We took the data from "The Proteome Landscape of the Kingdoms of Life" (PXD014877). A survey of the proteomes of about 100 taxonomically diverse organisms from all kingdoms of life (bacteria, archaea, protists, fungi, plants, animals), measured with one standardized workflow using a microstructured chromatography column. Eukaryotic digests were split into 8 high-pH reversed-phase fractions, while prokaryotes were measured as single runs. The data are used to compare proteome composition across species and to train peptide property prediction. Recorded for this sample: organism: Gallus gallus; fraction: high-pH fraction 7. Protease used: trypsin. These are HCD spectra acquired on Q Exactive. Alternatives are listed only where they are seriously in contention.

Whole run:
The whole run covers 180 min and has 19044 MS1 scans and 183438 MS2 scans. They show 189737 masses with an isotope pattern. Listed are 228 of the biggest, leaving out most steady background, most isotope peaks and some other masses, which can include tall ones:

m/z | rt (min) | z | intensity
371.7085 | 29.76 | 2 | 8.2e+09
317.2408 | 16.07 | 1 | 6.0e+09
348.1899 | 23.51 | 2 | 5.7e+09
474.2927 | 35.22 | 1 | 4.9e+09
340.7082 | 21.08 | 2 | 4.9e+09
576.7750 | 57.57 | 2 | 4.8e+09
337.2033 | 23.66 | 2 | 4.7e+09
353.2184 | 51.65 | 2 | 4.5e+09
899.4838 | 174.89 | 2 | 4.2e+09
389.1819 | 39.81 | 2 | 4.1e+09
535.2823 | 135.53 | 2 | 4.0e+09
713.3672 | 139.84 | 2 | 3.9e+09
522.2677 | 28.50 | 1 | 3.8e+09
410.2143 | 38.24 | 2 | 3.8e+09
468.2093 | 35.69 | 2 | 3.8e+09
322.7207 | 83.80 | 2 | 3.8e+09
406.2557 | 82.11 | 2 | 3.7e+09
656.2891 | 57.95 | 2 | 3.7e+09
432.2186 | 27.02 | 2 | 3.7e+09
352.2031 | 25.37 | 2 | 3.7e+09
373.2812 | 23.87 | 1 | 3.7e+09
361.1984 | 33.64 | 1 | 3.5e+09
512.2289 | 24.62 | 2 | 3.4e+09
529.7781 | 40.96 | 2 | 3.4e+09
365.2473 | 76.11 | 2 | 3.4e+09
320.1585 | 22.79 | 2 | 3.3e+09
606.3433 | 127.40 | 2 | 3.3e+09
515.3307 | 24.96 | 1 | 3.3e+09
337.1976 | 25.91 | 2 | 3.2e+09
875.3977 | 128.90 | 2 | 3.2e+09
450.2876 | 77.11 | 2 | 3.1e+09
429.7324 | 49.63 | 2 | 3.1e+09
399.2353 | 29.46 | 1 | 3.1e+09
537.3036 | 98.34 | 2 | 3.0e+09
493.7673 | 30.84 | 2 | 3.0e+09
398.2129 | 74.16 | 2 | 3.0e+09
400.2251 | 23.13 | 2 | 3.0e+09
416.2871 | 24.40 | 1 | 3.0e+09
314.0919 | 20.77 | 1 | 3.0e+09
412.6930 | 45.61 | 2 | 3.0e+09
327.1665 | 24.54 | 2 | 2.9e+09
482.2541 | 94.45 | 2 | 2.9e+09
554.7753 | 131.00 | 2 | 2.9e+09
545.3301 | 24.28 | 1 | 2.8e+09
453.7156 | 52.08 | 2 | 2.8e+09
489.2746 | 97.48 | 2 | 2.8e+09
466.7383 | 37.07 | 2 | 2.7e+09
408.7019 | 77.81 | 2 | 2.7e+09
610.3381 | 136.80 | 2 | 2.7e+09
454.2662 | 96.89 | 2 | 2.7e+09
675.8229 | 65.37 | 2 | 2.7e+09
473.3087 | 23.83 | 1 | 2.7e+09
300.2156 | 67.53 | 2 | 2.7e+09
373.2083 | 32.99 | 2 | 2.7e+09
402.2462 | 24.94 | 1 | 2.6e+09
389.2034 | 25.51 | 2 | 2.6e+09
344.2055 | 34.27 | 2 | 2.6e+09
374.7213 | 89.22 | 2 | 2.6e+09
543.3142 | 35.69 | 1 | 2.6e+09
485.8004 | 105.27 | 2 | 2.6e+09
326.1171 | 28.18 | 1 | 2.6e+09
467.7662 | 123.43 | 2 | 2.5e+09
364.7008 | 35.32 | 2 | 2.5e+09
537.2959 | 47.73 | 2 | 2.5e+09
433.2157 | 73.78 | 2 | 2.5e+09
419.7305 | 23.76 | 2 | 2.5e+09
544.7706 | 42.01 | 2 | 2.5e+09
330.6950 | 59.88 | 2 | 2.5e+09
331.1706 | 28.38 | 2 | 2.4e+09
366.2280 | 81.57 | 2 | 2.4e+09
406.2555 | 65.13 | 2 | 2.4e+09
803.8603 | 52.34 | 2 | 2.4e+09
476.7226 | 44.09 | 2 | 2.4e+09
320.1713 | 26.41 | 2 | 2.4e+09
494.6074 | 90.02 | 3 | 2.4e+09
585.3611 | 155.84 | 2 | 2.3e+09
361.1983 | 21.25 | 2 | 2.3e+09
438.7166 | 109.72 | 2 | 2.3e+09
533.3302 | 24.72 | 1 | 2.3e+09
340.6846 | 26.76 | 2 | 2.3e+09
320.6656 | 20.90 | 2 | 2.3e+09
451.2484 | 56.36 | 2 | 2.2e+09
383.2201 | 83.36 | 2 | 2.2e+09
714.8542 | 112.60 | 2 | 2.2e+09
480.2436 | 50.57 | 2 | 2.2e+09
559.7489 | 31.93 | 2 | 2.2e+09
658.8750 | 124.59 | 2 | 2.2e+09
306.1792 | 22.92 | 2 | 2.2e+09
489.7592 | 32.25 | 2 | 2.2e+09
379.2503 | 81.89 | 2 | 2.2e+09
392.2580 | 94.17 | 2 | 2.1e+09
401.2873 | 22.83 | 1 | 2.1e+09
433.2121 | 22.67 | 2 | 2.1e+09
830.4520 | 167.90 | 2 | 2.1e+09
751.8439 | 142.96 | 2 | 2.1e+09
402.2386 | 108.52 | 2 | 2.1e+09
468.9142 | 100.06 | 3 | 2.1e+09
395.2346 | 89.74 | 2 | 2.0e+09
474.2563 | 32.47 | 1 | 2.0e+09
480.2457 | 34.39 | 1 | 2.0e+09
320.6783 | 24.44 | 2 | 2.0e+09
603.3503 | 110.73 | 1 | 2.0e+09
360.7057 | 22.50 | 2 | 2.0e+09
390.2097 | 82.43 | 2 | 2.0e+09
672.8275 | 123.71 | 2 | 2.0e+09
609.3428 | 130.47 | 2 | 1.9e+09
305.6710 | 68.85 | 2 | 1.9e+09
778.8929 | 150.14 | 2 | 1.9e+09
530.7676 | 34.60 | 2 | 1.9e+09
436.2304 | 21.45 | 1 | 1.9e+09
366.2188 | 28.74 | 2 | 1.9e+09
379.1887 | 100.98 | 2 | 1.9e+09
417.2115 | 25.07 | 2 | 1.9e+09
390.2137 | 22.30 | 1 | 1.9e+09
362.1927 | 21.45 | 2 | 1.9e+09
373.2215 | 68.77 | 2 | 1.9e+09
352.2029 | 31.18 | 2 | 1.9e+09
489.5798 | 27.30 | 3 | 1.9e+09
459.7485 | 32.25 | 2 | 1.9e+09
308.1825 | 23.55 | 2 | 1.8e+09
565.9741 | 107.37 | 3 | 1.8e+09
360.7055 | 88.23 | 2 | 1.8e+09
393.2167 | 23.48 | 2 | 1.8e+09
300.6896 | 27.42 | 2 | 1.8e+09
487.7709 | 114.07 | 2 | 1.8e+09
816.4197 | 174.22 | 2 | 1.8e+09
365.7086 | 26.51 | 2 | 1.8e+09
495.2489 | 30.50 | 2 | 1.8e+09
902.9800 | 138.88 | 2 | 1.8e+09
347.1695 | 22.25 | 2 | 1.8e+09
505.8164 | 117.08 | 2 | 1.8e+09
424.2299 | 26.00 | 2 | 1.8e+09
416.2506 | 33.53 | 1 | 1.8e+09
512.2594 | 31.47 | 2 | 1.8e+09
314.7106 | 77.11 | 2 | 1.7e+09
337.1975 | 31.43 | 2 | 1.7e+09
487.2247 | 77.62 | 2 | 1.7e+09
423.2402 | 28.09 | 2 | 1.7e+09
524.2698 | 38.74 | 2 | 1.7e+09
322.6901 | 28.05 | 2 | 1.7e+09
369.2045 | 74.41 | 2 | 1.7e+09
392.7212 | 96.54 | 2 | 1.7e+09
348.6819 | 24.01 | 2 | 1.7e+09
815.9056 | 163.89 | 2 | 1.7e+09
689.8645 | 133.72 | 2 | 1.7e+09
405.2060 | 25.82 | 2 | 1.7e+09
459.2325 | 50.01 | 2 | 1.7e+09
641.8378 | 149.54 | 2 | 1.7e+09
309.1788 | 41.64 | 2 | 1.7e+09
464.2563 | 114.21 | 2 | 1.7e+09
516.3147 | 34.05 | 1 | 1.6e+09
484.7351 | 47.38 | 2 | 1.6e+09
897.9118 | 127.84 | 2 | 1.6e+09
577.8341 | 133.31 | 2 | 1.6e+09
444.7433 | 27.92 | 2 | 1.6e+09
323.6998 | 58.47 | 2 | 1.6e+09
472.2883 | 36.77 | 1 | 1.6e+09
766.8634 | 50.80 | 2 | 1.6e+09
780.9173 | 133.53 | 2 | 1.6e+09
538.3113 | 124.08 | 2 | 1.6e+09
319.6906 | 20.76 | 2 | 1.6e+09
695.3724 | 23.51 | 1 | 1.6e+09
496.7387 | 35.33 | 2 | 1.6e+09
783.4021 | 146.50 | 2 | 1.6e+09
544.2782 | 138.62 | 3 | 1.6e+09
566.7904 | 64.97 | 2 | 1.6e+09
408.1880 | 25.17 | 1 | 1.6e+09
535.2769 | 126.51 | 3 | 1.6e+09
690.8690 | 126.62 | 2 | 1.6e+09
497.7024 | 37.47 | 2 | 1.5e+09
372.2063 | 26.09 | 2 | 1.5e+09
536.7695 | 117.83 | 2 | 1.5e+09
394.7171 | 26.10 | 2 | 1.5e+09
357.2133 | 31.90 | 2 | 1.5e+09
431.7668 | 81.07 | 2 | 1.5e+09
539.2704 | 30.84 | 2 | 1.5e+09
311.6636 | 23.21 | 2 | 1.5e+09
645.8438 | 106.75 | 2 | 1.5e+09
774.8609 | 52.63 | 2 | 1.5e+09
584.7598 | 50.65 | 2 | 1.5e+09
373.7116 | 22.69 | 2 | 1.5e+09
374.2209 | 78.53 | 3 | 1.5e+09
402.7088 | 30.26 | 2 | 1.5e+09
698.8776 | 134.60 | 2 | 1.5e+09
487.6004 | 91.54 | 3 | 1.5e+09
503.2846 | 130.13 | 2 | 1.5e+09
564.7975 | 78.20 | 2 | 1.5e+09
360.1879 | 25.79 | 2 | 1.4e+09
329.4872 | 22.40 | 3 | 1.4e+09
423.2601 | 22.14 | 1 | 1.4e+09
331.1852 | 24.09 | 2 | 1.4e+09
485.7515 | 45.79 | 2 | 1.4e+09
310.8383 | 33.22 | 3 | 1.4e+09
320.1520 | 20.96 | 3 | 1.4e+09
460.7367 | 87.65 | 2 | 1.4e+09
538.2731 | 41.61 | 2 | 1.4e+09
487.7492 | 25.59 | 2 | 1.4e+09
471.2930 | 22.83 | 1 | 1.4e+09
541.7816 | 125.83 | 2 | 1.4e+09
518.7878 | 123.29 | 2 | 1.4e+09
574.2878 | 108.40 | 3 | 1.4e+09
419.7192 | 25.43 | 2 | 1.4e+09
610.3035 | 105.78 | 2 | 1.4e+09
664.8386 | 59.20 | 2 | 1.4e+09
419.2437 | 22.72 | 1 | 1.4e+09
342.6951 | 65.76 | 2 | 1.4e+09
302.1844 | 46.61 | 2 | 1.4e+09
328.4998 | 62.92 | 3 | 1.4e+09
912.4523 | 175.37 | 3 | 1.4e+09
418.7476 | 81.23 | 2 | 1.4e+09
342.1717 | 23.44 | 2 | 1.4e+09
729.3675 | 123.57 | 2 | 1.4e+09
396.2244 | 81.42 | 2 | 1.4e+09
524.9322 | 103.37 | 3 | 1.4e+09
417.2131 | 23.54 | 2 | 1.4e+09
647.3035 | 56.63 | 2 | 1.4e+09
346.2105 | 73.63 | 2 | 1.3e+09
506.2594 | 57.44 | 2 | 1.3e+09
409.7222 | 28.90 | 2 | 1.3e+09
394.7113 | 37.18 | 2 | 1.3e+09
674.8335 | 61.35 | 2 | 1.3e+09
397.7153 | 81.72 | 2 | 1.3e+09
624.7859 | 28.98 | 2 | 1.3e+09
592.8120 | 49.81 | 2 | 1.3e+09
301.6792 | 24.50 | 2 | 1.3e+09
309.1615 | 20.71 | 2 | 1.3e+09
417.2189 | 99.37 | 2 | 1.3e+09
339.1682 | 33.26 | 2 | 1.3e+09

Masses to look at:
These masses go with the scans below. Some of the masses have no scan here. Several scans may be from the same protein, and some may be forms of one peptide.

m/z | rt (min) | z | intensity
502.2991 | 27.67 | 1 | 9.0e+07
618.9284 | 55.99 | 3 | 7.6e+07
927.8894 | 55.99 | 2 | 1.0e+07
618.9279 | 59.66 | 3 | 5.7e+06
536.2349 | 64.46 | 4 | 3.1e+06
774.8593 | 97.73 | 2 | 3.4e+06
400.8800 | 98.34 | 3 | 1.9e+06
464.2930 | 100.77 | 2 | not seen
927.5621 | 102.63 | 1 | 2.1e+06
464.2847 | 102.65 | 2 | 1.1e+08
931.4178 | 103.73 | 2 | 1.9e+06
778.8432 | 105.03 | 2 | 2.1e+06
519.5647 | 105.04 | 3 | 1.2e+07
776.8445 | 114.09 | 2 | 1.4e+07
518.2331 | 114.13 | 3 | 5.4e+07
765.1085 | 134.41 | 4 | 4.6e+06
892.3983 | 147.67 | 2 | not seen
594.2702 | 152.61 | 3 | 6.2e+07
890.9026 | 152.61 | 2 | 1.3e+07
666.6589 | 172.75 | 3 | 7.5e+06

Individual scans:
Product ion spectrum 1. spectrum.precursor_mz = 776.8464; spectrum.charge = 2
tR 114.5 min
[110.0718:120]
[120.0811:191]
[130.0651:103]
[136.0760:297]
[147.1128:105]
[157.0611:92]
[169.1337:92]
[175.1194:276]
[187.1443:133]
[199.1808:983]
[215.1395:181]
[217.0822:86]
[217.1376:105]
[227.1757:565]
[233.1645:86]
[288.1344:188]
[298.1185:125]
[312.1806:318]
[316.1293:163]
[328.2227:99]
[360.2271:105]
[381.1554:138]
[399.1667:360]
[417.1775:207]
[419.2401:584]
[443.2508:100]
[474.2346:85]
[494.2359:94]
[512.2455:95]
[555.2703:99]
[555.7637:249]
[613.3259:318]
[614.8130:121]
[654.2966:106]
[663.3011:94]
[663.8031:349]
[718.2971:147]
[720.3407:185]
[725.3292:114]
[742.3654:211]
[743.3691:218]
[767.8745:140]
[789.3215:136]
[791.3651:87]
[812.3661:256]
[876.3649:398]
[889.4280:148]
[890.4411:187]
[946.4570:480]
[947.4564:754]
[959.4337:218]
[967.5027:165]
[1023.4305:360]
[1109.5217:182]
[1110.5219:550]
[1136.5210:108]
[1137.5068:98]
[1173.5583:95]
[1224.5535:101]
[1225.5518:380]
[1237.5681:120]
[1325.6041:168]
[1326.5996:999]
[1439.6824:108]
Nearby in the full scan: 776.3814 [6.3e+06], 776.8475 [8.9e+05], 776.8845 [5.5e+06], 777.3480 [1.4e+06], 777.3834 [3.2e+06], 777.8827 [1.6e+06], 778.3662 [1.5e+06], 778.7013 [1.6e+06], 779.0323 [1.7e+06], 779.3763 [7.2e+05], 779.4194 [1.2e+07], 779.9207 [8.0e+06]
Interpreted peaks:
y1	175.1194
y2	312.1806
y6	718.2971
y7	789.3215
y8	876.3649
y9	1023.4305
y10	1136.5210
y11	1237.5681
b2	316.1293
b3	417.1775
y6-64	654.2966
y7-64	725.3292
y8-64	812.3661
y9-64	959.4337
b2-18	298.1185
b3-18	399.1667
b4-18	512.2455
a2	288.1344
H immonium	110.0718
F immonium	120.0811
Best candidate: EWTLFSAGM[Oxidation]SDHR 99%
Protein: Heterogeneous nuclear ribonucleoprotein H1 (HNRNPH1, A0A8V0YJ12)
Further peaks fit a co-eluting peptide: ILTDYGFEGHPFR/2 at m/z 776.38, with b2 227.1757, b3 328.2227, y3 419.2401, b4 443.2508, y5 613.3259, y6 742.3654, y7 889.4280, y8 946.4570, y9 1109.5217, y10 1224.5535

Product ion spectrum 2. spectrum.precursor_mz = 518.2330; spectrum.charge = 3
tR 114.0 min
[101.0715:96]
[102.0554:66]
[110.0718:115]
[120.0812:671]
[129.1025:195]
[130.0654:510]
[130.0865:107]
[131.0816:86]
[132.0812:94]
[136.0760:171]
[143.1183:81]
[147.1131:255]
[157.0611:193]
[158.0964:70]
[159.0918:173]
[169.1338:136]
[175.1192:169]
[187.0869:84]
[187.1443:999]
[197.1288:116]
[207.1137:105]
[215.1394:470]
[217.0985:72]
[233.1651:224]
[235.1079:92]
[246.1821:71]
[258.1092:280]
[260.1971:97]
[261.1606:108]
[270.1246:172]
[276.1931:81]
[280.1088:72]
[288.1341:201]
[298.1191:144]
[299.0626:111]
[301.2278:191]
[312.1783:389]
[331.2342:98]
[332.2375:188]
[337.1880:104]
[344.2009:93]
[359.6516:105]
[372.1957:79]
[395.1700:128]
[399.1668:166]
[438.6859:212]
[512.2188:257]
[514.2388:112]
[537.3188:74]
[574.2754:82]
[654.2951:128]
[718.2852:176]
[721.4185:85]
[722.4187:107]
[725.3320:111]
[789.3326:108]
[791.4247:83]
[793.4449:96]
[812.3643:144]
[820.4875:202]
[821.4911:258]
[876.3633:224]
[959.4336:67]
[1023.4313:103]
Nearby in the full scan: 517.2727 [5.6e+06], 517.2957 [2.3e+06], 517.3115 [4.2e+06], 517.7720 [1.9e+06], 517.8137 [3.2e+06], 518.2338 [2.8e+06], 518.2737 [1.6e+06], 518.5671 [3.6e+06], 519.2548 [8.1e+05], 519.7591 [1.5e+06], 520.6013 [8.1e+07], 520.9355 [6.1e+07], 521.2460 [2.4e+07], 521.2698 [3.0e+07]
Same neutral mass as scan 1, at another charge. Recurring here: that scan's y1, y2, y7, y8 and y9.
Interpreted peaks:
y1	175.1192
y2	312.1783
y4	514.2388
y6(2+)	359.6516
y7	789.3326
y7(2+)	395.1700
y8	876.3633
y8(2+)	438.6859
y9	1023.4313
y9(2+)	512.2188
y6-64	654.2951
y7-64	725.3320
y8-64	812.3643
y9-64	959.4336
b2-18	298.1191
b3-18	399.1668
a1	102.0554
a2	288.1341
H immonium	110.0718
F immonium	120.0812
W immonium	159.0918
Best candidate: EWTLFSAGM[Oxidation]SDHR 99%
Protein: Heterogeneous nuclear ribonucleoprotein H1 (HNRNPH1, A0A8V0YJ12)

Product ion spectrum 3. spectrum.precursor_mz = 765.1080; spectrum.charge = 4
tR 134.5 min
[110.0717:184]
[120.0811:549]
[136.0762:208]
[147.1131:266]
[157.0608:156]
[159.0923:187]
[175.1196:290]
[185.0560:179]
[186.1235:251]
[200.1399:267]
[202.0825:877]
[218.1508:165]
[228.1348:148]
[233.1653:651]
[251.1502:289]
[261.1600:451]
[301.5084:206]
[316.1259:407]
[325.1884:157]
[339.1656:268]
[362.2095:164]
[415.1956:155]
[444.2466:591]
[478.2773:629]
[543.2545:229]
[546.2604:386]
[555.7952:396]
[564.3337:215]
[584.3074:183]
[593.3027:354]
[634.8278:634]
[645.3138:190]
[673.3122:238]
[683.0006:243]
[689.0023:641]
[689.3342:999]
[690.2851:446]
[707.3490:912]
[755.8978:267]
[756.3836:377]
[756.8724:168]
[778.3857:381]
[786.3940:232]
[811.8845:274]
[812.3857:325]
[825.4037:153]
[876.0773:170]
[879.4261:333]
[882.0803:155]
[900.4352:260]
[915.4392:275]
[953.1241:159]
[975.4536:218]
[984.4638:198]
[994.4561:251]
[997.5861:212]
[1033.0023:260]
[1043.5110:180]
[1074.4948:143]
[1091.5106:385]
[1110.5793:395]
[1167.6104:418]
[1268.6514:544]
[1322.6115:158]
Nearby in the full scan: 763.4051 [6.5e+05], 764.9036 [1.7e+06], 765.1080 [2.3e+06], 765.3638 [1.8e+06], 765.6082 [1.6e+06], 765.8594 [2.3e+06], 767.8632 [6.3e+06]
Interpreted peaks:
y1	175.1196
y4	478.2773
y5	593.3027
y6	707.3490
y7	778.3857
y8	879.4261
y9	994.4561
y10	1091.5106
y10(2+)	546.2604
b2	202.0825
b3	316.1259
b4	415.1956
y6-18	689.3342
y10-17	1074.4948
y19-17(2+)	1033.0023
b2-17	185.0560
b17-17(2+)	975.4536
H immonium	110.0717
F immonium	120.0811
W immonium	159.0923
Best candidate: SNNVEMDWVLK[Carbamidomethyl]HTGPNSPDTANDGFVR 20%; or SNNVEMDWVLKH[Carbamidomethyl]TGPNSPDTANDGFVR 10%
These differ only in where the modification sits.
Protein: Heterogeneous nuclear ribonucleoprotein H1 (HNRNPH1, A0A8V0YJ12), if the peptide is right

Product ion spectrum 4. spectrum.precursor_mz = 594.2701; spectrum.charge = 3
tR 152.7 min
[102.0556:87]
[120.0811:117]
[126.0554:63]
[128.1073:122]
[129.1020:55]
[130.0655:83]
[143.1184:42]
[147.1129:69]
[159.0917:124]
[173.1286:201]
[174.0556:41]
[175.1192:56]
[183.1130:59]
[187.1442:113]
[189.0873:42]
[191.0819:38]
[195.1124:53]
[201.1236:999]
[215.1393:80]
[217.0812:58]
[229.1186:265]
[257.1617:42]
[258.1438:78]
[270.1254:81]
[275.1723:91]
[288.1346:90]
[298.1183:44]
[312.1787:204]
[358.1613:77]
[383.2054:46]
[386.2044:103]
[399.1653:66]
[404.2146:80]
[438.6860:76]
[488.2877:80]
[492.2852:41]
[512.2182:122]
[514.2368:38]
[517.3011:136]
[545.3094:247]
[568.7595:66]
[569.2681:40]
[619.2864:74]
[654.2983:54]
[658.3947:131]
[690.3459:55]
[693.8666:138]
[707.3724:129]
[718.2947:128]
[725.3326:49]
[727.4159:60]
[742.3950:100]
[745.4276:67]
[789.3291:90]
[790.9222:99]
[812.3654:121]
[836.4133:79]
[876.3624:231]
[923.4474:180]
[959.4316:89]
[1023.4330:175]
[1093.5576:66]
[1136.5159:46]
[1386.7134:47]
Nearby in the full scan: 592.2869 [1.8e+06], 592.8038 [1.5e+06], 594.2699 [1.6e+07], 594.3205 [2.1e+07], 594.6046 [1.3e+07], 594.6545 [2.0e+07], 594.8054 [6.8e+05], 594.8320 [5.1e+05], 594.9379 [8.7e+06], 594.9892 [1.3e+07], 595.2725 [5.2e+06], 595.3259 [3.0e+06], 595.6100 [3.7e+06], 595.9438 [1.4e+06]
Relative to scan 1, the neutral mass is about 228.11 Da heavier. Shared peaks include scan 1's y1, y2, y6, y7, y8, y9 and y10.
Interpreted peaks:
y1	175.1192
y2	312.1787
y4	514.2368
y6	718.2947
y7	789.3291
y8	876.3624
y8(2+)	438.6860
y9	1023.4330
y9(2+)	512.2182
y10	1136.5159
y10(2+)	568.7595
y11(2+)	619.2864
b2	229.1186
b3	358.1613
y6-64	654.2983
y7-64	725.3326
y8-64	812.3654
y9-64	959.4316
a2	201.1236
internal TL-28	187.1442
internal TL	215.1393
internal WT-18	270.1254
internal WT	288.1346
E immonium	102.0556
F immonium	120.0811
W immonium	159.0917
Best candidate: DLEWTLFSAGM[Oxidation]SDHR 99%
Protein: Heterogeneous nuclear ribonucleoprotein H1 (HNRNPH1, A0A8V0YJ12)

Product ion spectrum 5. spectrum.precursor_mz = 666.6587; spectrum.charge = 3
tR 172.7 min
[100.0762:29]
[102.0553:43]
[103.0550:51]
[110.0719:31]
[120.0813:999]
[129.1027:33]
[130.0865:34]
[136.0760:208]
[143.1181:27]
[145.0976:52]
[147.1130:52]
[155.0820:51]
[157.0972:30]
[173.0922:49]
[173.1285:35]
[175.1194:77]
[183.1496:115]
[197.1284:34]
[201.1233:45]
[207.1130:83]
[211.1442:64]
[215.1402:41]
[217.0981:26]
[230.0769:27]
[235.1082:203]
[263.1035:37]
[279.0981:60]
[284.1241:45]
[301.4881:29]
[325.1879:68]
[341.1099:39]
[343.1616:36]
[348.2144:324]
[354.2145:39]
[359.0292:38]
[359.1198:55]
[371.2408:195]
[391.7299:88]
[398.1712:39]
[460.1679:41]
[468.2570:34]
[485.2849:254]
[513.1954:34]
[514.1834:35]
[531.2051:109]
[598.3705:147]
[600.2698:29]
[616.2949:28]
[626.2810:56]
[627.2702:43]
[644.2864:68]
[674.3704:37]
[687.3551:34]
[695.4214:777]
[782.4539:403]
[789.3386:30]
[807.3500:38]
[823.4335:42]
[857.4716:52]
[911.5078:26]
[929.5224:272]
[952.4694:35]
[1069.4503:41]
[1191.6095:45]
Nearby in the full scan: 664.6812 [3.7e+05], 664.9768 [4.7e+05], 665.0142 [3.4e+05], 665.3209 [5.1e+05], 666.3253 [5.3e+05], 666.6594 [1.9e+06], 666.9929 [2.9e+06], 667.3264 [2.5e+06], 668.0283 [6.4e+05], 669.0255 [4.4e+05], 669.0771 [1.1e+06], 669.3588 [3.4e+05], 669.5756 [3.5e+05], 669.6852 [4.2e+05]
Interpreted peaks:
y1	175.1194
y3	371.2408
y4	485.2849
y5	598.3705
y6	695.4214
y6(2+)	348.2144
y7	782.4539
y7(2+)	391.7299
y8	929.5224
y10	1191.6095
b2	173.0922
b5	531.2051
b6	644.2864
b7	807.3500
b9	1069.4503
y3-17	354.2145
y4-17	468.2570
y8-18	911.5078
b2-18	155.0820
b3-18	284.1241
b4-18	398.1712
b5-18	513.1954
b5-17	514.1834
b6-18	626.2810
b7-18	789.3386
a2	145.0976
a6	616.2949
internal PL-28	183.1496
internal PV	197.1284
internal FS-28	207.1130
internal PL	211.1442
internal FS-18	217.0981
internal ND	230.0769
internal FS	235.1082
internal N[Deamidated]F	263.1035
internal YN[Deamidated]	279.0981
internal PLN	325.1879
internal END-18	341.1099
internal NDI	343.1616
internal END	359.1198
internal TEND	460.1679
E immonium	102.0553
F immonium	120.0813
Y immonium	136.0760
Best candidate: ATENDIYN[Deamidated]FFSPLNPVR 95%
Protein: Heterogeneous nuclear ribonucleoprotein H1 (HNRNPH1, A0A8V0YJ12) (or a close relative)

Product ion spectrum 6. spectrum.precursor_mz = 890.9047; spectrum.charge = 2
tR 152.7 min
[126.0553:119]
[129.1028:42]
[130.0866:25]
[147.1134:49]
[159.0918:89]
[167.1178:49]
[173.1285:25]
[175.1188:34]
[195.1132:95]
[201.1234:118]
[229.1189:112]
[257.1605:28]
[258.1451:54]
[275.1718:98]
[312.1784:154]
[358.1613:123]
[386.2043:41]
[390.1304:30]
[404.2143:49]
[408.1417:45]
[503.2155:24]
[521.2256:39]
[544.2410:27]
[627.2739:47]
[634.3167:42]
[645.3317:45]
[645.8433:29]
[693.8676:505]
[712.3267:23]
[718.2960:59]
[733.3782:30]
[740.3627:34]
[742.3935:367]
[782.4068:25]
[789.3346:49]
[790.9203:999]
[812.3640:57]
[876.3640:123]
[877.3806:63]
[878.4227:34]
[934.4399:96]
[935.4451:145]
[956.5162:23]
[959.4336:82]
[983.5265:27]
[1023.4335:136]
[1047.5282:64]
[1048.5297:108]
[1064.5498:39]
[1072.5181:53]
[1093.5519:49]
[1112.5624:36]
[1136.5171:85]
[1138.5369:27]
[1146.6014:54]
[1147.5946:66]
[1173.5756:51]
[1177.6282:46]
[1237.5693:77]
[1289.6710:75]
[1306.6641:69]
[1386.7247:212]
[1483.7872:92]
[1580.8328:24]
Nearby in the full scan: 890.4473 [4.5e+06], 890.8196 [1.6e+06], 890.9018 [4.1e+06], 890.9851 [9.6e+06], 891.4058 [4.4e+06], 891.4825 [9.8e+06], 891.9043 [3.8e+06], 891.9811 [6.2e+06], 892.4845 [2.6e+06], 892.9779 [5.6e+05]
Same neutral mass as scan 4, at another charge and at about the same time. Shared peaks include that scan's b3, y1, y2, y6, y7, y8, y9 and y10.
Interpreted peaks:
y1	175.1188
y2	312.1784
y6	718.2960
y7	789.3346
y8	876.3640
y9	1023.4335
y10	1136.5171
y11	1237.5693
y12(2+)	712.3267
b2	229.1189
b3	358.1613
b4	544.2410
y8-64	812.3640
y9-64	959.4336
y9-18(2+)	503.2155
y10-64	1072.5181
b5-18	627.2739
b6-18	740.3627
a2	201.1234
W immonium	159.0918
Best candidate: DLEWTLFSAGM[Oxidation]SDHR 99%
Protein: Heterogeneous nuclear ribonucleoprotein H1 (HNRNPH1, A0A8V0YJ12)

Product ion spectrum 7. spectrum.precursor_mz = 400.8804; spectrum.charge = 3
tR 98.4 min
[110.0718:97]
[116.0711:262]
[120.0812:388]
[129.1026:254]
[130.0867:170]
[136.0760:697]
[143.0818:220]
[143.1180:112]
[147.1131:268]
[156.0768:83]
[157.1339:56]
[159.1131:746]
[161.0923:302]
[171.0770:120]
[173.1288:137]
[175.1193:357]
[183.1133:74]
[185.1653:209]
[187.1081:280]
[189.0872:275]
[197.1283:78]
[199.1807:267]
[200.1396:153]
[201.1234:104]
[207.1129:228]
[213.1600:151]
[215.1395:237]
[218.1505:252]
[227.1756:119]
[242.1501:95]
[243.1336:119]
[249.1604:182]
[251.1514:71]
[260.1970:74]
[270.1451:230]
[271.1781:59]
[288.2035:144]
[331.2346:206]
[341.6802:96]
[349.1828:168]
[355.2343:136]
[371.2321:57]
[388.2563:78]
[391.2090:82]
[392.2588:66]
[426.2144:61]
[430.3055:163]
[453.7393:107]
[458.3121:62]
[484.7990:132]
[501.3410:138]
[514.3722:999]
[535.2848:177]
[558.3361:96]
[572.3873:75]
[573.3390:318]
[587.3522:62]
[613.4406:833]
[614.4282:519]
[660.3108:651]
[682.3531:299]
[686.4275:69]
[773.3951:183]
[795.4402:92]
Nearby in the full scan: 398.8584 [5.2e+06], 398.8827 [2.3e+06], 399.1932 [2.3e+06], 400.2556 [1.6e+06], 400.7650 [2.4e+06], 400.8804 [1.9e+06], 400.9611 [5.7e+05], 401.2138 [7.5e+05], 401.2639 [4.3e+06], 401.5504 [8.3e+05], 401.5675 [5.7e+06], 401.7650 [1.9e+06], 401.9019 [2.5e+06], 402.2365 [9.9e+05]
Interpreted peaks:
y1	175.1193
y3	349.1828
y4	535.2848
y5	682.3531
y5(2+)	341.6802
y6	795.4402
y7-18(2+)	453.7393
a2	249.1604
F immonium	120.0812
Y immonium	136.0760
Best candidate: YIEIFK[Carboxymethyl]SSR 75%
Protein: Heterogeneous nuclear ribonucleoprotein H1 (HNRNPH1, A0A8V0YJ12) (or a close relative), if the peptide is right

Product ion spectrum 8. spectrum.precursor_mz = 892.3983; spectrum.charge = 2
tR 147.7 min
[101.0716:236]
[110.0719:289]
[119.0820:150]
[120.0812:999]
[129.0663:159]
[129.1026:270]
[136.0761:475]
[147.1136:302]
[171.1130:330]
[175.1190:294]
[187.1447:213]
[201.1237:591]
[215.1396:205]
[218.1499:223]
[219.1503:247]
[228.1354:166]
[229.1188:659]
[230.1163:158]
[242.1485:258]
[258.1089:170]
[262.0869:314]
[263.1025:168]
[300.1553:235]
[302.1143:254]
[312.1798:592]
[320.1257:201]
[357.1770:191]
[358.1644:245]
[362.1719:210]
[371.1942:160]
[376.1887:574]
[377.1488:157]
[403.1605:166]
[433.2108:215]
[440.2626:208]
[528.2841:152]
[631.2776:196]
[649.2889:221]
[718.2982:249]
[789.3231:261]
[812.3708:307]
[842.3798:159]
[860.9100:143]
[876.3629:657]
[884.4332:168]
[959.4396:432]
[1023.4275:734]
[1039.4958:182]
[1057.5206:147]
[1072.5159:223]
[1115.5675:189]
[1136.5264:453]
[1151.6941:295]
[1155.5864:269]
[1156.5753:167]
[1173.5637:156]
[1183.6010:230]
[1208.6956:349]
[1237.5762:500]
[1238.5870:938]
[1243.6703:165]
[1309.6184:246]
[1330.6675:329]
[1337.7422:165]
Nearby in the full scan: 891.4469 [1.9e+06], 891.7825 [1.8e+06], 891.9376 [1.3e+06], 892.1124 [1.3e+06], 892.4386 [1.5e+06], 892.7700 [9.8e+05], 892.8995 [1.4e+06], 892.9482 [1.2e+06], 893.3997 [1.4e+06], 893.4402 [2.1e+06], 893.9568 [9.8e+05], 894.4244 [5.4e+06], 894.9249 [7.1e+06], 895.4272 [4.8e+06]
Interpreted peaks:
y1	175.1190
y2	312.1798
y6	718.2982
y7	789.3231
y8	876.3629
y9	1023.4275
y10	1136.5264
y11	1237.5762
b2	229.1188
b3	358.1644
y8-64	812.3708
y9-64	959.4396
y10-64	1072.5159
y11-64	1173.5637
a2	201.1237
H immonium	110.0719
F immonium	120.0812
y11 isotope	1238.5870
Best candidate: DLEWTLFSAGM[Oxidation]SDHR isolated at M+3 90%
Protein: Heterogeneous nuclear ribonucleoprotein H1 (HNRNPH1, A0A8V0YJ12)

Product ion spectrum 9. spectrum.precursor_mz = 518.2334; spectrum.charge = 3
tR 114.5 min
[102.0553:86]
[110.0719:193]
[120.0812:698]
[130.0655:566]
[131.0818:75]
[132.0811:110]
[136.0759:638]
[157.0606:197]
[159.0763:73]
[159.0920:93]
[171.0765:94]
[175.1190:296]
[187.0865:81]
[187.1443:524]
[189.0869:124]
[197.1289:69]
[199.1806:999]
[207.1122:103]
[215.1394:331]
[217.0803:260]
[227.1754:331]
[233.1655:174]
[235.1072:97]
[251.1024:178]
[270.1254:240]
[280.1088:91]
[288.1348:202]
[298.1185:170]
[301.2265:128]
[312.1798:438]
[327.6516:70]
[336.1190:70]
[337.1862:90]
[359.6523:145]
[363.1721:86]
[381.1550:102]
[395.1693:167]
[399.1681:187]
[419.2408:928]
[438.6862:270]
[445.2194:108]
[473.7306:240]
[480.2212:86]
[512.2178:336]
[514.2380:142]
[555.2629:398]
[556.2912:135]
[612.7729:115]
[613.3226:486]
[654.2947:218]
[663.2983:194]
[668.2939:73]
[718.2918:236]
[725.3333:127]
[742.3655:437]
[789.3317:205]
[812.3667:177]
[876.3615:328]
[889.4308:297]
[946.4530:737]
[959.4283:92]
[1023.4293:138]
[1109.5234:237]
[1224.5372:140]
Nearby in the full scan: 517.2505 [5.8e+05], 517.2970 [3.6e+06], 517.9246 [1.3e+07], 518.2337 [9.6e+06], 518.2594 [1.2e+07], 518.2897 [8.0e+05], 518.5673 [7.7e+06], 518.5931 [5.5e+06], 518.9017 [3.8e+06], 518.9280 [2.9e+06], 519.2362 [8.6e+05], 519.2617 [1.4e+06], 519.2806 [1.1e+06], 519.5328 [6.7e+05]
Same neutral mass as scan 1, in a different charge state and at about the same time. Shared peaks include that scan's y1, y2, y6, y7, y8 and y9.
Interpreted peaks:
y1	175.1190
y2	312.1798
y4	514.2380
y6	718.2918
y6(2+)	359.6523
y7	789.3317
y7(2+)	395.1693
y8	876.3615
y8(2+)	438.6862
y9	1023.4293
y9(2+)	512.2178
y6-64	654.2947
y6-64(2+)	327.6516
y7-64	725.3333
y7-64(2+)	363.1721
y8-64	812.3667
y9-64	959.4283
y9-64(2+)	480.2212
b2-18	298.1185
b3-18	399.1681
a1	102.0553
a2	288.1348
H immonium	110.0719
F immonium	120.0812
W immonium	159.0920
Best candidate: EWTLFSAGM[Oxidation]SDHR 99%
Protein: Heterogeneous nuclear ribonucleoprotein H1 (HNRNPH1, A0A8V0YJ12)
Further peaks fit a co-eluting peptide: ILTDYGFEGHPFR/3 at m/z 517.92, with b2 227.1754, y3 419.2408, y5 613.3226, y6 742.3655, y7 889.4308, y8 946.4530, y9 1109.5234, y10 1224.5372

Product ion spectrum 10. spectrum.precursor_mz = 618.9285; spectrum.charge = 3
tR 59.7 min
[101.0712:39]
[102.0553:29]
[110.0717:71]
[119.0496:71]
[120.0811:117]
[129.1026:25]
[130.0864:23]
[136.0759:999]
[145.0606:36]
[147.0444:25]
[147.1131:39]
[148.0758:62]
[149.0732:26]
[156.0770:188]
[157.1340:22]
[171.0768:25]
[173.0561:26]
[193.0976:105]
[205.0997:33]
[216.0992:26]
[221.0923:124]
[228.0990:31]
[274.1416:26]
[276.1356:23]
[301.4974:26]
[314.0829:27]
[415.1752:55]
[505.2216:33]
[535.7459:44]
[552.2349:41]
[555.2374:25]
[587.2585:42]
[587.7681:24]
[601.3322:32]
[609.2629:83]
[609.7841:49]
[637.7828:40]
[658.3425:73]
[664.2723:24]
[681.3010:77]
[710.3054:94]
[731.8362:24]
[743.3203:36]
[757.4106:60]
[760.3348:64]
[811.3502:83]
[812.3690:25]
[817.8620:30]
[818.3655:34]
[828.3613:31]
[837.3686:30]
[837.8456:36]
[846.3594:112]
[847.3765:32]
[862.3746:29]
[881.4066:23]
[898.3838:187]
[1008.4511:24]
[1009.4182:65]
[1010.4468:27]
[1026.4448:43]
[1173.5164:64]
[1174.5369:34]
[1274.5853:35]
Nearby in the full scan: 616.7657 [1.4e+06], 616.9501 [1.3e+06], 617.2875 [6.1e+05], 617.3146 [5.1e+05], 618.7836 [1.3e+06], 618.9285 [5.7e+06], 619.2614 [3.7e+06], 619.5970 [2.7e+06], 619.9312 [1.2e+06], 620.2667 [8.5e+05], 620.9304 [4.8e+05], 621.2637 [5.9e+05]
Interpreted peaks:
y1	156.0770
y3	415.1752
y4	552.2349
y5	609.2629
y6	710.3054
y7	811.3502
y8	898.3838
y9	1026.4448
y10	1173.5164
y10(2+)	587.2585
y11(2+)	637.7828
y12(2+)	681.3010
y14(2+)	760.3348
y16(2+)	846.3594
b2	221.0923
y9-17	1009.4182
y16-17(2+)	837.8456
a2	193.0976
internal GD-28	145.0606
internal GD	173.0561
internal QS	216.0992
internal FQ	276.1356
Q immonium	101.0712
H immonium	110.0717
F immonium	120.0811
Y immonium	136.0759
Best candidate: YGDGTSTFQSTTGHC[Carbamidomethyl]VH 99%
Protein: Heterogeneous nuclear ribonucleoprotein H1 (HNRNPH1, A0A8V0YJ12)

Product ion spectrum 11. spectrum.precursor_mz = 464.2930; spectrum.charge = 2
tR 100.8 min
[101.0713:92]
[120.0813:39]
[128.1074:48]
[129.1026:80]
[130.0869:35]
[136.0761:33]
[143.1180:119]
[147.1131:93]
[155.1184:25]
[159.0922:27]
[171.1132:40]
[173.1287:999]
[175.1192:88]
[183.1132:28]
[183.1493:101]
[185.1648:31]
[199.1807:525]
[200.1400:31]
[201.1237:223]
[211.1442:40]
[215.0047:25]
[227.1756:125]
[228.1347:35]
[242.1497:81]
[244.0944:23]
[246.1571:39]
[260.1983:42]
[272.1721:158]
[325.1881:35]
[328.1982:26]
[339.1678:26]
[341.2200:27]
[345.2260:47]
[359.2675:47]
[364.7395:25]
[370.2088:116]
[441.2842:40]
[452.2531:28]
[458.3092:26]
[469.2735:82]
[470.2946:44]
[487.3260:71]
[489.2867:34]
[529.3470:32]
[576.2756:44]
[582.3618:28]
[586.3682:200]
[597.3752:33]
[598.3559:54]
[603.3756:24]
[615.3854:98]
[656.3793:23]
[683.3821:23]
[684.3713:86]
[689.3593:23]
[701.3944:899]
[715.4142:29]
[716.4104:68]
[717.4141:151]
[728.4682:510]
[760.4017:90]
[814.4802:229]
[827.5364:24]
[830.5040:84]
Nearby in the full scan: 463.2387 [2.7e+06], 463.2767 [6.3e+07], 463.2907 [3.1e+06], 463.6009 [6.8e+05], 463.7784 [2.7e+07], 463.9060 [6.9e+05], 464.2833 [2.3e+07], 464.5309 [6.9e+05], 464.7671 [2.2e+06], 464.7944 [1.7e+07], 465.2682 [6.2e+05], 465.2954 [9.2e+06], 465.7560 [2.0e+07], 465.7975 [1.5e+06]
Interpreted peaks:
y1	175.1192
y3	345.2260
y4	458.3092
y5	529.3470
y6	586.3682
y7	701.3944
y8	814.4802
b2	227.1756
y3-17	328.1982
y4-17	441.2842
y7-17	684.3713
b5-18	452.2531
a2	199.1807
internal GAL	242.1497
internal N[Deamidated]GA	244.0944
Best candidate: ILN[Deamidated]GALGIR 85%
Protein: Heterogeneous nuclear ribonucleoprotein H1 (HNRNPH1, A0A8V0YJ12)

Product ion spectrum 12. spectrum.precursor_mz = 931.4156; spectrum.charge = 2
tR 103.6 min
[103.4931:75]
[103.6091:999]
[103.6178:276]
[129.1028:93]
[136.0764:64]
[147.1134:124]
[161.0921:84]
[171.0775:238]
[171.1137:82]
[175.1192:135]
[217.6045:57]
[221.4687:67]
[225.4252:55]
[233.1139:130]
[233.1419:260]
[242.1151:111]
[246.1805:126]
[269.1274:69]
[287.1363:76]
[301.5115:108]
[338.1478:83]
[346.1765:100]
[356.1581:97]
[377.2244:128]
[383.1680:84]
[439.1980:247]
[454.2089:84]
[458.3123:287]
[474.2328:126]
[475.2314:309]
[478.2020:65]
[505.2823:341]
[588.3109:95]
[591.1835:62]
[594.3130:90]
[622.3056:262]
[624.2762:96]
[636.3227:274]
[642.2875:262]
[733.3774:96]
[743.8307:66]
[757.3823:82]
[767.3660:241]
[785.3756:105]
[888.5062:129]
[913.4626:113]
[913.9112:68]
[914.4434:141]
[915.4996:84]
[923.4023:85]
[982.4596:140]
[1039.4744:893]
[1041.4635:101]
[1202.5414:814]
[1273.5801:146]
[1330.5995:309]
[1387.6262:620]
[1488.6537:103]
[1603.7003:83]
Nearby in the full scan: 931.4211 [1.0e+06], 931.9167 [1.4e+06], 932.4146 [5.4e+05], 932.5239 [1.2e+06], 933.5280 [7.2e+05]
Interpreted peaks:
y1	147.1134
y2	246.1805
y3	377.2244
y5	505.2823
y6	636.3227
y7	767.3660
y9	982.4596
y10	1039.4744
y11	1202.5414
y12	1273.5801
y13	1330.5995
y14	1387.6262
y15	1488.6537
y1-18	129.1028
b2-18	171.0775
b3-18	242.1151
b5-18	356.1581
b9-18	642.2875
a2	161.0921
internal TAGG	287.1363
Y immonium	136.0764
Best candidate: STAGGTGGAYGSQMMGAMVK 99%
Protein: a variant or close relative of Heterogeneous nuclear ribonucleoprotein H1 (HNRNPH1, A0A8V0YJ12)

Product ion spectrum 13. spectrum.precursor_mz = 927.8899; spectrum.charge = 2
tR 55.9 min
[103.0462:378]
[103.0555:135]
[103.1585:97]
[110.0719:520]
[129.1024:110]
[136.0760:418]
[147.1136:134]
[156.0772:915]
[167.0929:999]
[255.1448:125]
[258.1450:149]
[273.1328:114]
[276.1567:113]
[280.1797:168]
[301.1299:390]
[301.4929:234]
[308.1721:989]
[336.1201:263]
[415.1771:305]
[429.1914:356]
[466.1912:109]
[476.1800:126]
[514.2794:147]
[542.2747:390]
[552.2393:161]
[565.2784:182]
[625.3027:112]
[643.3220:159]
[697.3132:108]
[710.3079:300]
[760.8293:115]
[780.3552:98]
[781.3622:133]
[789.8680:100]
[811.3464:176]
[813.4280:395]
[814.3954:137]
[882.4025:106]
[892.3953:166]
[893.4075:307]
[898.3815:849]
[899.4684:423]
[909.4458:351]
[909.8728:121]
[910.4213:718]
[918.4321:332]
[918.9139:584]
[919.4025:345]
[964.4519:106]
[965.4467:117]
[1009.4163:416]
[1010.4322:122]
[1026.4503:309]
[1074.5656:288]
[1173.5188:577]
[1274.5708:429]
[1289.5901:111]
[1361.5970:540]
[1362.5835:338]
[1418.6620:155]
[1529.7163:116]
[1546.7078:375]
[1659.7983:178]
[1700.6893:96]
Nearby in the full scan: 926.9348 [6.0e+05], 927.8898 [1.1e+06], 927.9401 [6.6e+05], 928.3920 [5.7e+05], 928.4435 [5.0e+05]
The same neutral mass as scan 10, in a different charge state, but 4 min earlier. The peaks in common include scan 10's y1, y3, y4, y6, y7, y8, y9 and y10.
Interpreted peaks:
y1	156.0772
y2	255.1448
y3	415.1771
y4	552.2393
y6	710.3079
y7	811.3464
y8	898.3815
y9	1026.4503
y10	1173.5188
y11	1274.5708
y12	1361.5970
b3	336.1201
y9-17	1009.4163
b5-18	476.1800
H immonium	110.0719
Y immonium	136.0760
Best candidate: YGDGTSTFQSTTGHC[Carbamidomethyl]VH 99%
Protein: Heterogeneous nuclear ribonucleoprotein H1 (HNRNPH1, A0A8V0YJ12)

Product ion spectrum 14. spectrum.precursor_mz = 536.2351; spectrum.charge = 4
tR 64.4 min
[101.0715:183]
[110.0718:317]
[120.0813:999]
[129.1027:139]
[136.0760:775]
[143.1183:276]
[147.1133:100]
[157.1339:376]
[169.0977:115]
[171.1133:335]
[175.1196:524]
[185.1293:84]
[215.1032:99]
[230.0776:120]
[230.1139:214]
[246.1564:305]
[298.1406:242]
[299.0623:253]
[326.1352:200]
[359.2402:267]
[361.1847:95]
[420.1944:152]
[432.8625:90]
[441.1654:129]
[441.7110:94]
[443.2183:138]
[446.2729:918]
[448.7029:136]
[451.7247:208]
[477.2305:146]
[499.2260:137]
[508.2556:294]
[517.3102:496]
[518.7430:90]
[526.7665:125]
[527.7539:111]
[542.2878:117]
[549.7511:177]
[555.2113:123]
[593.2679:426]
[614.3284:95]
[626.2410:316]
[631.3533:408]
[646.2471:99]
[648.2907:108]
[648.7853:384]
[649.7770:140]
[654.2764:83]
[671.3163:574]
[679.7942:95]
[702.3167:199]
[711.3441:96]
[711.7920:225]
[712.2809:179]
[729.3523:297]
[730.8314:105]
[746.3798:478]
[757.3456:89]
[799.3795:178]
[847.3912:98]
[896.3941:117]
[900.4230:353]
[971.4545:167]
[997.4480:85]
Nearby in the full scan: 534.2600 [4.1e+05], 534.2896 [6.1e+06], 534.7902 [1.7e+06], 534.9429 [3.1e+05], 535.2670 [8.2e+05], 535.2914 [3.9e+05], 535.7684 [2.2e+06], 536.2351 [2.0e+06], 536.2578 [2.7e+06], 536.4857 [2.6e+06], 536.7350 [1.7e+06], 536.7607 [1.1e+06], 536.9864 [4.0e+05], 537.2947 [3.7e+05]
Relative to scan 13, this peptide measures about 287.15 Da heavier. Moved by the same mass: that scan's y1 to 443.2183 (y3 here), y2 to 542.2878 (y4 here), y3 to 702.3167 (y5 here), y6 to 997.4480 (y8 here).
Interpreted peaks:
y1	175.1196
y3	443.2183
y4	542.2878
y5	702.3167
y6(2+)	420.1944
y7	896.3941
y7(2+)	448.7029
y8	997.4480
y8(2+)	499.2260
y9(2+)	549.7511
y10(2+)	593.2679
y12(2+)	730.8314
y11-18(2+)	648.2907
y11-17(2+)	648.7853
internal GDG	230.0776
Q immonium	101.0715
H immonium	110.0718
F immonium	120.0813
Y immonium	136.0760
Best candidate: YGDGTSTFQSTTGHC[Carbamidomethyl]VHMR 99%
Protein: Heterogeneous nuclear ribonucleoprotein H1 (HNRNPH1, A0A8V0YJ12)

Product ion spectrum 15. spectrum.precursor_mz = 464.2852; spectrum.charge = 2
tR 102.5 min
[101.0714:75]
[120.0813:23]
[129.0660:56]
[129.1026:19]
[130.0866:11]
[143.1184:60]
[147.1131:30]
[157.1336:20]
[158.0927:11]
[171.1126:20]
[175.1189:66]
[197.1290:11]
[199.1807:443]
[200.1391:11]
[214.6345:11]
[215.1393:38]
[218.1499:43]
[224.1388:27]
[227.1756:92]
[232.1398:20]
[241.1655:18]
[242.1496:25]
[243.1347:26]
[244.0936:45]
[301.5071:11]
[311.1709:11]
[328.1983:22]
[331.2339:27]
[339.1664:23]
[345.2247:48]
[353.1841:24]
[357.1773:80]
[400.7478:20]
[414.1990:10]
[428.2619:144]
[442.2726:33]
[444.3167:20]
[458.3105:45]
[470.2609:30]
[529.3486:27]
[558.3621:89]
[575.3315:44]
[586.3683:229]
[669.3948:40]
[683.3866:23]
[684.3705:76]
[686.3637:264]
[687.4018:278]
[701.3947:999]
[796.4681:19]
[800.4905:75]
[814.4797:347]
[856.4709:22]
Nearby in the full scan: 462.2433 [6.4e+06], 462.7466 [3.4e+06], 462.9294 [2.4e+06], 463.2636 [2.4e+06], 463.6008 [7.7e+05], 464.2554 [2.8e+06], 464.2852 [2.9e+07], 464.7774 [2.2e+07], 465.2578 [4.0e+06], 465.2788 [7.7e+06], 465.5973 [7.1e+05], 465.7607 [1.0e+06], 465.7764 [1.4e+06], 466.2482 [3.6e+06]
Same precursor as scan 11, but 2 min later. Recurring here: that scan's b2, y1, y3, y4, y5, y6, y7 and y8.
Interpreted peaks:
y1	175.1189
y3	345.2247
y4	458.3105
y5	529.3486
y6	586.3683
y7	701.3947
y8	814.4797
b2	227.1756
b5	470.2609
y1-17	158.0927
y3-17	328.1983
y7-17	684.3705
a2	199.1807
internal GA-28	101.0714
internal GA	129.0660
internal LG-28	143.1184
internal LG	171.1126
internal GAL	242.1496
internal N[Deamidated]GA	244.0936
internal LN[Deamidated]GA	357.1773
Best candidate: ILN[Deamidated]GALGIR 95%
Protein: Heterogeneous nuclear ribonucleoprotein H1 (HNRNPH1, A0A8V0YJ12)

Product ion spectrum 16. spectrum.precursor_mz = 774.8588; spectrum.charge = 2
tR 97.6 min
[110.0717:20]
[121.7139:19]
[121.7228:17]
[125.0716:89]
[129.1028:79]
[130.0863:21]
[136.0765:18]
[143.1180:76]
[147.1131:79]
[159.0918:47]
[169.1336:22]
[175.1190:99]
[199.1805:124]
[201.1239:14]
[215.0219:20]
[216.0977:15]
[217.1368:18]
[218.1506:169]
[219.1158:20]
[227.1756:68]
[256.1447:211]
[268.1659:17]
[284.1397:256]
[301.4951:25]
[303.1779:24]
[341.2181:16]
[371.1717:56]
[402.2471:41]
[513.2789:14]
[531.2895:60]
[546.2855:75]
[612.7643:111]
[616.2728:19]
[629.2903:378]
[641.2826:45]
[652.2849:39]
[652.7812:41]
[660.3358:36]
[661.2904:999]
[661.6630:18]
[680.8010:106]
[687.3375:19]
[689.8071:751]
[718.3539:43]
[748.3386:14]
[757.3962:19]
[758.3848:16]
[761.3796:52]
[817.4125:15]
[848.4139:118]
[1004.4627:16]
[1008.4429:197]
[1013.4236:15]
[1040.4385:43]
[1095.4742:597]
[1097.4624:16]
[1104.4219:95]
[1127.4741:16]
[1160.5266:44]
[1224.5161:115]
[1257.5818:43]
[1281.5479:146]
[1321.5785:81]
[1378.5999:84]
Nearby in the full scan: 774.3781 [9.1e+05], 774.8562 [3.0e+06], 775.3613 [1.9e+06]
Interpreted peaks:
y1	175.1190
y2	303.1779
y3	402.2471
y4	531.2895
y5	660.3358
y6	761.3796
y7	848.4139
y8	1008.4429
y9	1095.4742
y10	1281.5479
y10(2+)	641.2826
y11	1378.5999
y11(2+)	689.8071
b3	268.1659
y4-18	513.2789
y11-18(2+)	680.8010
a2	143.1180
internal PW-28	256.1447
internal PW	284.1397
internal PWS	371.1717
W immonium	159.0918
Best candidate: GLPWSC[Carbamidomethyl]STEEVQR 99%
Protein: Heterogeneous nuclear ribonucleoprotein H1 (HNRNPH1, A0A8V0YJ12)

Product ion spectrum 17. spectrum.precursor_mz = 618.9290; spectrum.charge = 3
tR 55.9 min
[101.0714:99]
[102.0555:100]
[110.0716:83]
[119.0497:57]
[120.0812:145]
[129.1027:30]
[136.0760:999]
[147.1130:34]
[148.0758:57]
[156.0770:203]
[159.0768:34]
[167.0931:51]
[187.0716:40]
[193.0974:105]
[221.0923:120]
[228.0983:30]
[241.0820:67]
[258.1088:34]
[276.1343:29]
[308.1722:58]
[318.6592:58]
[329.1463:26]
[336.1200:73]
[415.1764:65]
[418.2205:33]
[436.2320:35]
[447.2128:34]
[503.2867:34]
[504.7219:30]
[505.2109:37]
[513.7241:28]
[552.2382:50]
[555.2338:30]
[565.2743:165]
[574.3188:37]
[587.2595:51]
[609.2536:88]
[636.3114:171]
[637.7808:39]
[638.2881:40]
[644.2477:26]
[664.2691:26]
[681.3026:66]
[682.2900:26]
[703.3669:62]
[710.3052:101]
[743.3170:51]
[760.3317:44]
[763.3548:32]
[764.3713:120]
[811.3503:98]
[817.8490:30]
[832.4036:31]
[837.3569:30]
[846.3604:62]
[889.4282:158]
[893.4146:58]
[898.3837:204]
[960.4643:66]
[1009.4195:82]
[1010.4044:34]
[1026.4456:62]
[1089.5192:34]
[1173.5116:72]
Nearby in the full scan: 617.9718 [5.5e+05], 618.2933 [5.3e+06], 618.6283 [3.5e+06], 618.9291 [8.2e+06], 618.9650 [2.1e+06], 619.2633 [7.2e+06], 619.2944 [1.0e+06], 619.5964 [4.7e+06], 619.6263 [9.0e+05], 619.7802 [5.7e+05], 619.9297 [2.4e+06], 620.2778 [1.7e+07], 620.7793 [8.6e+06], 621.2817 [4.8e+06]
The same neutral mass as scan 13, in a different charge state and at about the same time. Shared peaks include scan 13's y1, y3, y4, y6, y7, y8, y9 and y10.
Interpreted peaks:
y1	156.0770
y3	415.1764
y4	552.2382
y5	609.2536
y6	710.3052
y7	811.3503
y8	898.3837
y9	1026.4456
y9(2+)	513.7241
y10	1173.5116
y10(2+)	587.2595
y11(2+)	637.7808
y12(2+)	681.3026
y14(2+)	760.3317
y15(2+)	817.8490
y16(2+)	846.3604
b2	221.0923
b3	336.1200
y9-17	1009.4195
y9-18(2+)	504.7219
y9-17(2+)	505.2109
y16-18(2+)	837.3569
a2	193.0974
internal GT	159.0768
internal FQ	276.1343
Q immonium	101.0714
H immonium	110.0716
F immonium	120.0812
Y immonium	136.0760
y11(2+) isotope	638.2881
Best candidate: YGDGTSTFQSTTGHC[Carbamidomethyl]VH 99%
Protein: Heterogeneous nuclear ribonucleoprotein H1 (HNRNPH1, A0A8V0YJ12)

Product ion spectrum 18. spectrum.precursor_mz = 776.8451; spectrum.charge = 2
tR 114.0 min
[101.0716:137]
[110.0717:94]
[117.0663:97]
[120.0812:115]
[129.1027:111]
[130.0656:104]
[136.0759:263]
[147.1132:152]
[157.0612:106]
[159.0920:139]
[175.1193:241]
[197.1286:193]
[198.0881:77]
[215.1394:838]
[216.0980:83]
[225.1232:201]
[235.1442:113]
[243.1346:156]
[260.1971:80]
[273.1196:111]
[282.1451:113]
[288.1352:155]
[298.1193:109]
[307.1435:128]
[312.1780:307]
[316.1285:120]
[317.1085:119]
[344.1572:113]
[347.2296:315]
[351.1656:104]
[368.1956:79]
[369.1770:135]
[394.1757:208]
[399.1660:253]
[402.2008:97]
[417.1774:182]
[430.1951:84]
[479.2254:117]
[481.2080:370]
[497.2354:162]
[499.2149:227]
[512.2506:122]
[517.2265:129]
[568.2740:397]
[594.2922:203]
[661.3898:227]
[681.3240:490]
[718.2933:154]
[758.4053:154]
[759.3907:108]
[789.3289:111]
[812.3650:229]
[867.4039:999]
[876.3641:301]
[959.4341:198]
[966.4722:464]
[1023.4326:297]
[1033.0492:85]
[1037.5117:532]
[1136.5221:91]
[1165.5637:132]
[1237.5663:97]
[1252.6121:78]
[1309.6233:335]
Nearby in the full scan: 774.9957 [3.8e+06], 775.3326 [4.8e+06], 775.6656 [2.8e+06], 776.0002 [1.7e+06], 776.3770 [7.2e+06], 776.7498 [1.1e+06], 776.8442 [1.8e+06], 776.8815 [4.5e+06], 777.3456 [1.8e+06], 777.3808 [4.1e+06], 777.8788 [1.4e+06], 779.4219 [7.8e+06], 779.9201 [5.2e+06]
The same neutral mass as scan 2, in a different charge state and at about the same time. Recurring here: that scan's y1, y2, y7, y8 and y9.
Interpreted peaks:
y1	175.1193
y2	312.1780
y6	718.2933
y7	789.3289
y8	876.3641
y9	1023.4326
y10	1136.5221
y11	1237.5663
b2	316.1285
b3	417.1774
y8-64	812.3650
y9-64	959.4341
b2-18	298.1193
b3-18	399.1660
b4-18	512.2506
a2	288.1352
internal SAG-18	198.0881
internal SAG	216.0980
H immonium	110.0717
F immonium	120.0812
W immonium	159.0920
Best candidate: EWTLFSAGM[Oxidation]SDHR 99%
Protein: Heterogeneous nuclear ribonucleoprotein H1 (HNRNPH1, A0A8V0YJ12)

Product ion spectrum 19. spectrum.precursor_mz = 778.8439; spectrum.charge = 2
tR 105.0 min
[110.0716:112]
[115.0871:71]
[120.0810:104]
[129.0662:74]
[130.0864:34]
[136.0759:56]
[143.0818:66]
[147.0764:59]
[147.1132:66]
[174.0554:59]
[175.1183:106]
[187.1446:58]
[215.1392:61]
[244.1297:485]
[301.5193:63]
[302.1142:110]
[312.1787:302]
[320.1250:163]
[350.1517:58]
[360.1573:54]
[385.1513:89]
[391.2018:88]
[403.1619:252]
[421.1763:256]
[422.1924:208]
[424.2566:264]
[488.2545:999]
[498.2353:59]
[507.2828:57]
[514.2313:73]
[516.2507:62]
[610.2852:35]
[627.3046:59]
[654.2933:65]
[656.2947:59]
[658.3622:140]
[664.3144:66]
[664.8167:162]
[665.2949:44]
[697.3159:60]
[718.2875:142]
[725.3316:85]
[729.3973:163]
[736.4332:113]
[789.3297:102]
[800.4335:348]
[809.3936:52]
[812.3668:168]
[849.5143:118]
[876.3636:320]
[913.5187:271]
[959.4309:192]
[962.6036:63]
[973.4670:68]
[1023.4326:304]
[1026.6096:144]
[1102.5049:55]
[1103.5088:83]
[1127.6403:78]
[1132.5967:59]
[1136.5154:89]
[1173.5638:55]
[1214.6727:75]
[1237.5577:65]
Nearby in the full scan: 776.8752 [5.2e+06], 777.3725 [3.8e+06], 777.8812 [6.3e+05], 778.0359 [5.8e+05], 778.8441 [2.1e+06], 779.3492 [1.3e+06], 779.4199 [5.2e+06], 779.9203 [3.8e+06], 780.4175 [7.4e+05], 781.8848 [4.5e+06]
Relative to scan 9, the neutral mass is about 3.99 Da heavier. Shared peaks include that scan's y1, y2, y4, y6, y7, y8 and y9.
Interpreted peaks:
y1	175.1183
y2	312.1787
y4	514.2313
y6	718.2875
y7	789.3297
y8	876.3636
y9	1023.4326
y10	1136.5154
y11	1237.5577
b2	320.1250
b3	421.1763
y6-64	654.2933
y7-64	725.3316
y8-64	812.3668
y9-64	959.4309
y11-64	1173.5638
y11-18(2+)	610.2852
b2-18	302.1142
b3-18	403.1619
b4-18	516.2507
H immonium	110.0716
F immonium	120.0810
Best candidate: EW[Trp->Kynurenin]TLFSAGM[Oxidation]SDHR 90%
Protein: Heterogeneous nuclear ribonucleoprotein H1 (HNRNPH1, A0A8V0YJ12)

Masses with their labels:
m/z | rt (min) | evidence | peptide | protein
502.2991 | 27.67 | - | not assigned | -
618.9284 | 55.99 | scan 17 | YGDGTSTFQSTTGHC[Carbamidomethyl]VH | HNRNPH1
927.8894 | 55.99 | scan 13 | YGDGTSTFQSTTGHC[Carbamidomethyl]VH | HNRNPH1
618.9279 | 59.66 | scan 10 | YGDGTSTFQSTTGHC[Carbamidomethyl]VH | HNRNPH1
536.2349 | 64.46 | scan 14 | YGDGTSTFQSTTGHC[Carbamidomethyl]VHMR | HNRNPH1
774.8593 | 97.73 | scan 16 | GLPWSC[Carbamidomethyl]STEEVQR | HNRNPH1
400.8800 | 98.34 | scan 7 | YIEIFK[Carboxymethyl]SSR (uncertain) | HNRNPH1 (or a close relative), if the peptide is right
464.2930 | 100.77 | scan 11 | ILN[Deamidated]GALGIR | HNRNPH1
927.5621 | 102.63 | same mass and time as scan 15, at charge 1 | ILN[Deamidated]GALGIR | HNRNPH1
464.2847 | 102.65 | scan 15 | ILN[Deamidated]GALGIR | HNRNPH1
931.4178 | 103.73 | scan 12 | STAGGTGGAYGSQMMGAMVK | a variant or close relative of HNRNPH1
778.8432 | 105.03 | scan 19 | EW[Trp->Kynurenin]TLFSAGM[Oxidation]SDHR | HNRNPH1
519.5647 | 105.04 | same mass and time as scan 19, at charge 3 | EW[Trp->Kynurenin]TLFSAGM[Oxidation]SDHR | HNRNPH1
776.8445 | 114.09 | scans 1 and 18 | EWTLFSAGM[Oxidation]SDHR | HNRNPH1
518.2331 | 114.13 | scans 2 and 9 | EWTLFSAGM[Oxidation]SDHR | HNRNPH1
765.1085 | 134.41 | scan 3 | SNNVEMDWVLK[Carbamidomethyl]HTGPNSPDTANDGFVR (only a guess) | HNRNPH1, if the peptide is right
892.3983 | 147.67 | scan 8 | DLEWTLFSAGM[Oxidation]SDHR isolated at M+3 | HNRNPH1
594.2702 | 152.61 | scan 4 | DLEWTLFSAGM[Oxidation]SDHR | HNRNPH1
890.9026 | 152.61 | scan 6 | DLEWTLFSAGM[Oxidation]SDHR | HNRNPH1
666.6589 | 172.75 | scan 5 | ATENDIYN[Deamidated]FFSPLNPVR | HNRNPH1 (or a close relative)

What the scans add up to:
- Scans 1, 2, 4, 5, 6, 8, 9, 10, 11, 12, 13, 14, 15, 16, 17, 18 and 19: 8 peptides of Heterogeneous nuclear ribonucleoprotein H1 (HNRNPH1, A0A8V0YJ12) or of its close relatives. Scans 3 and 7 may belong here too.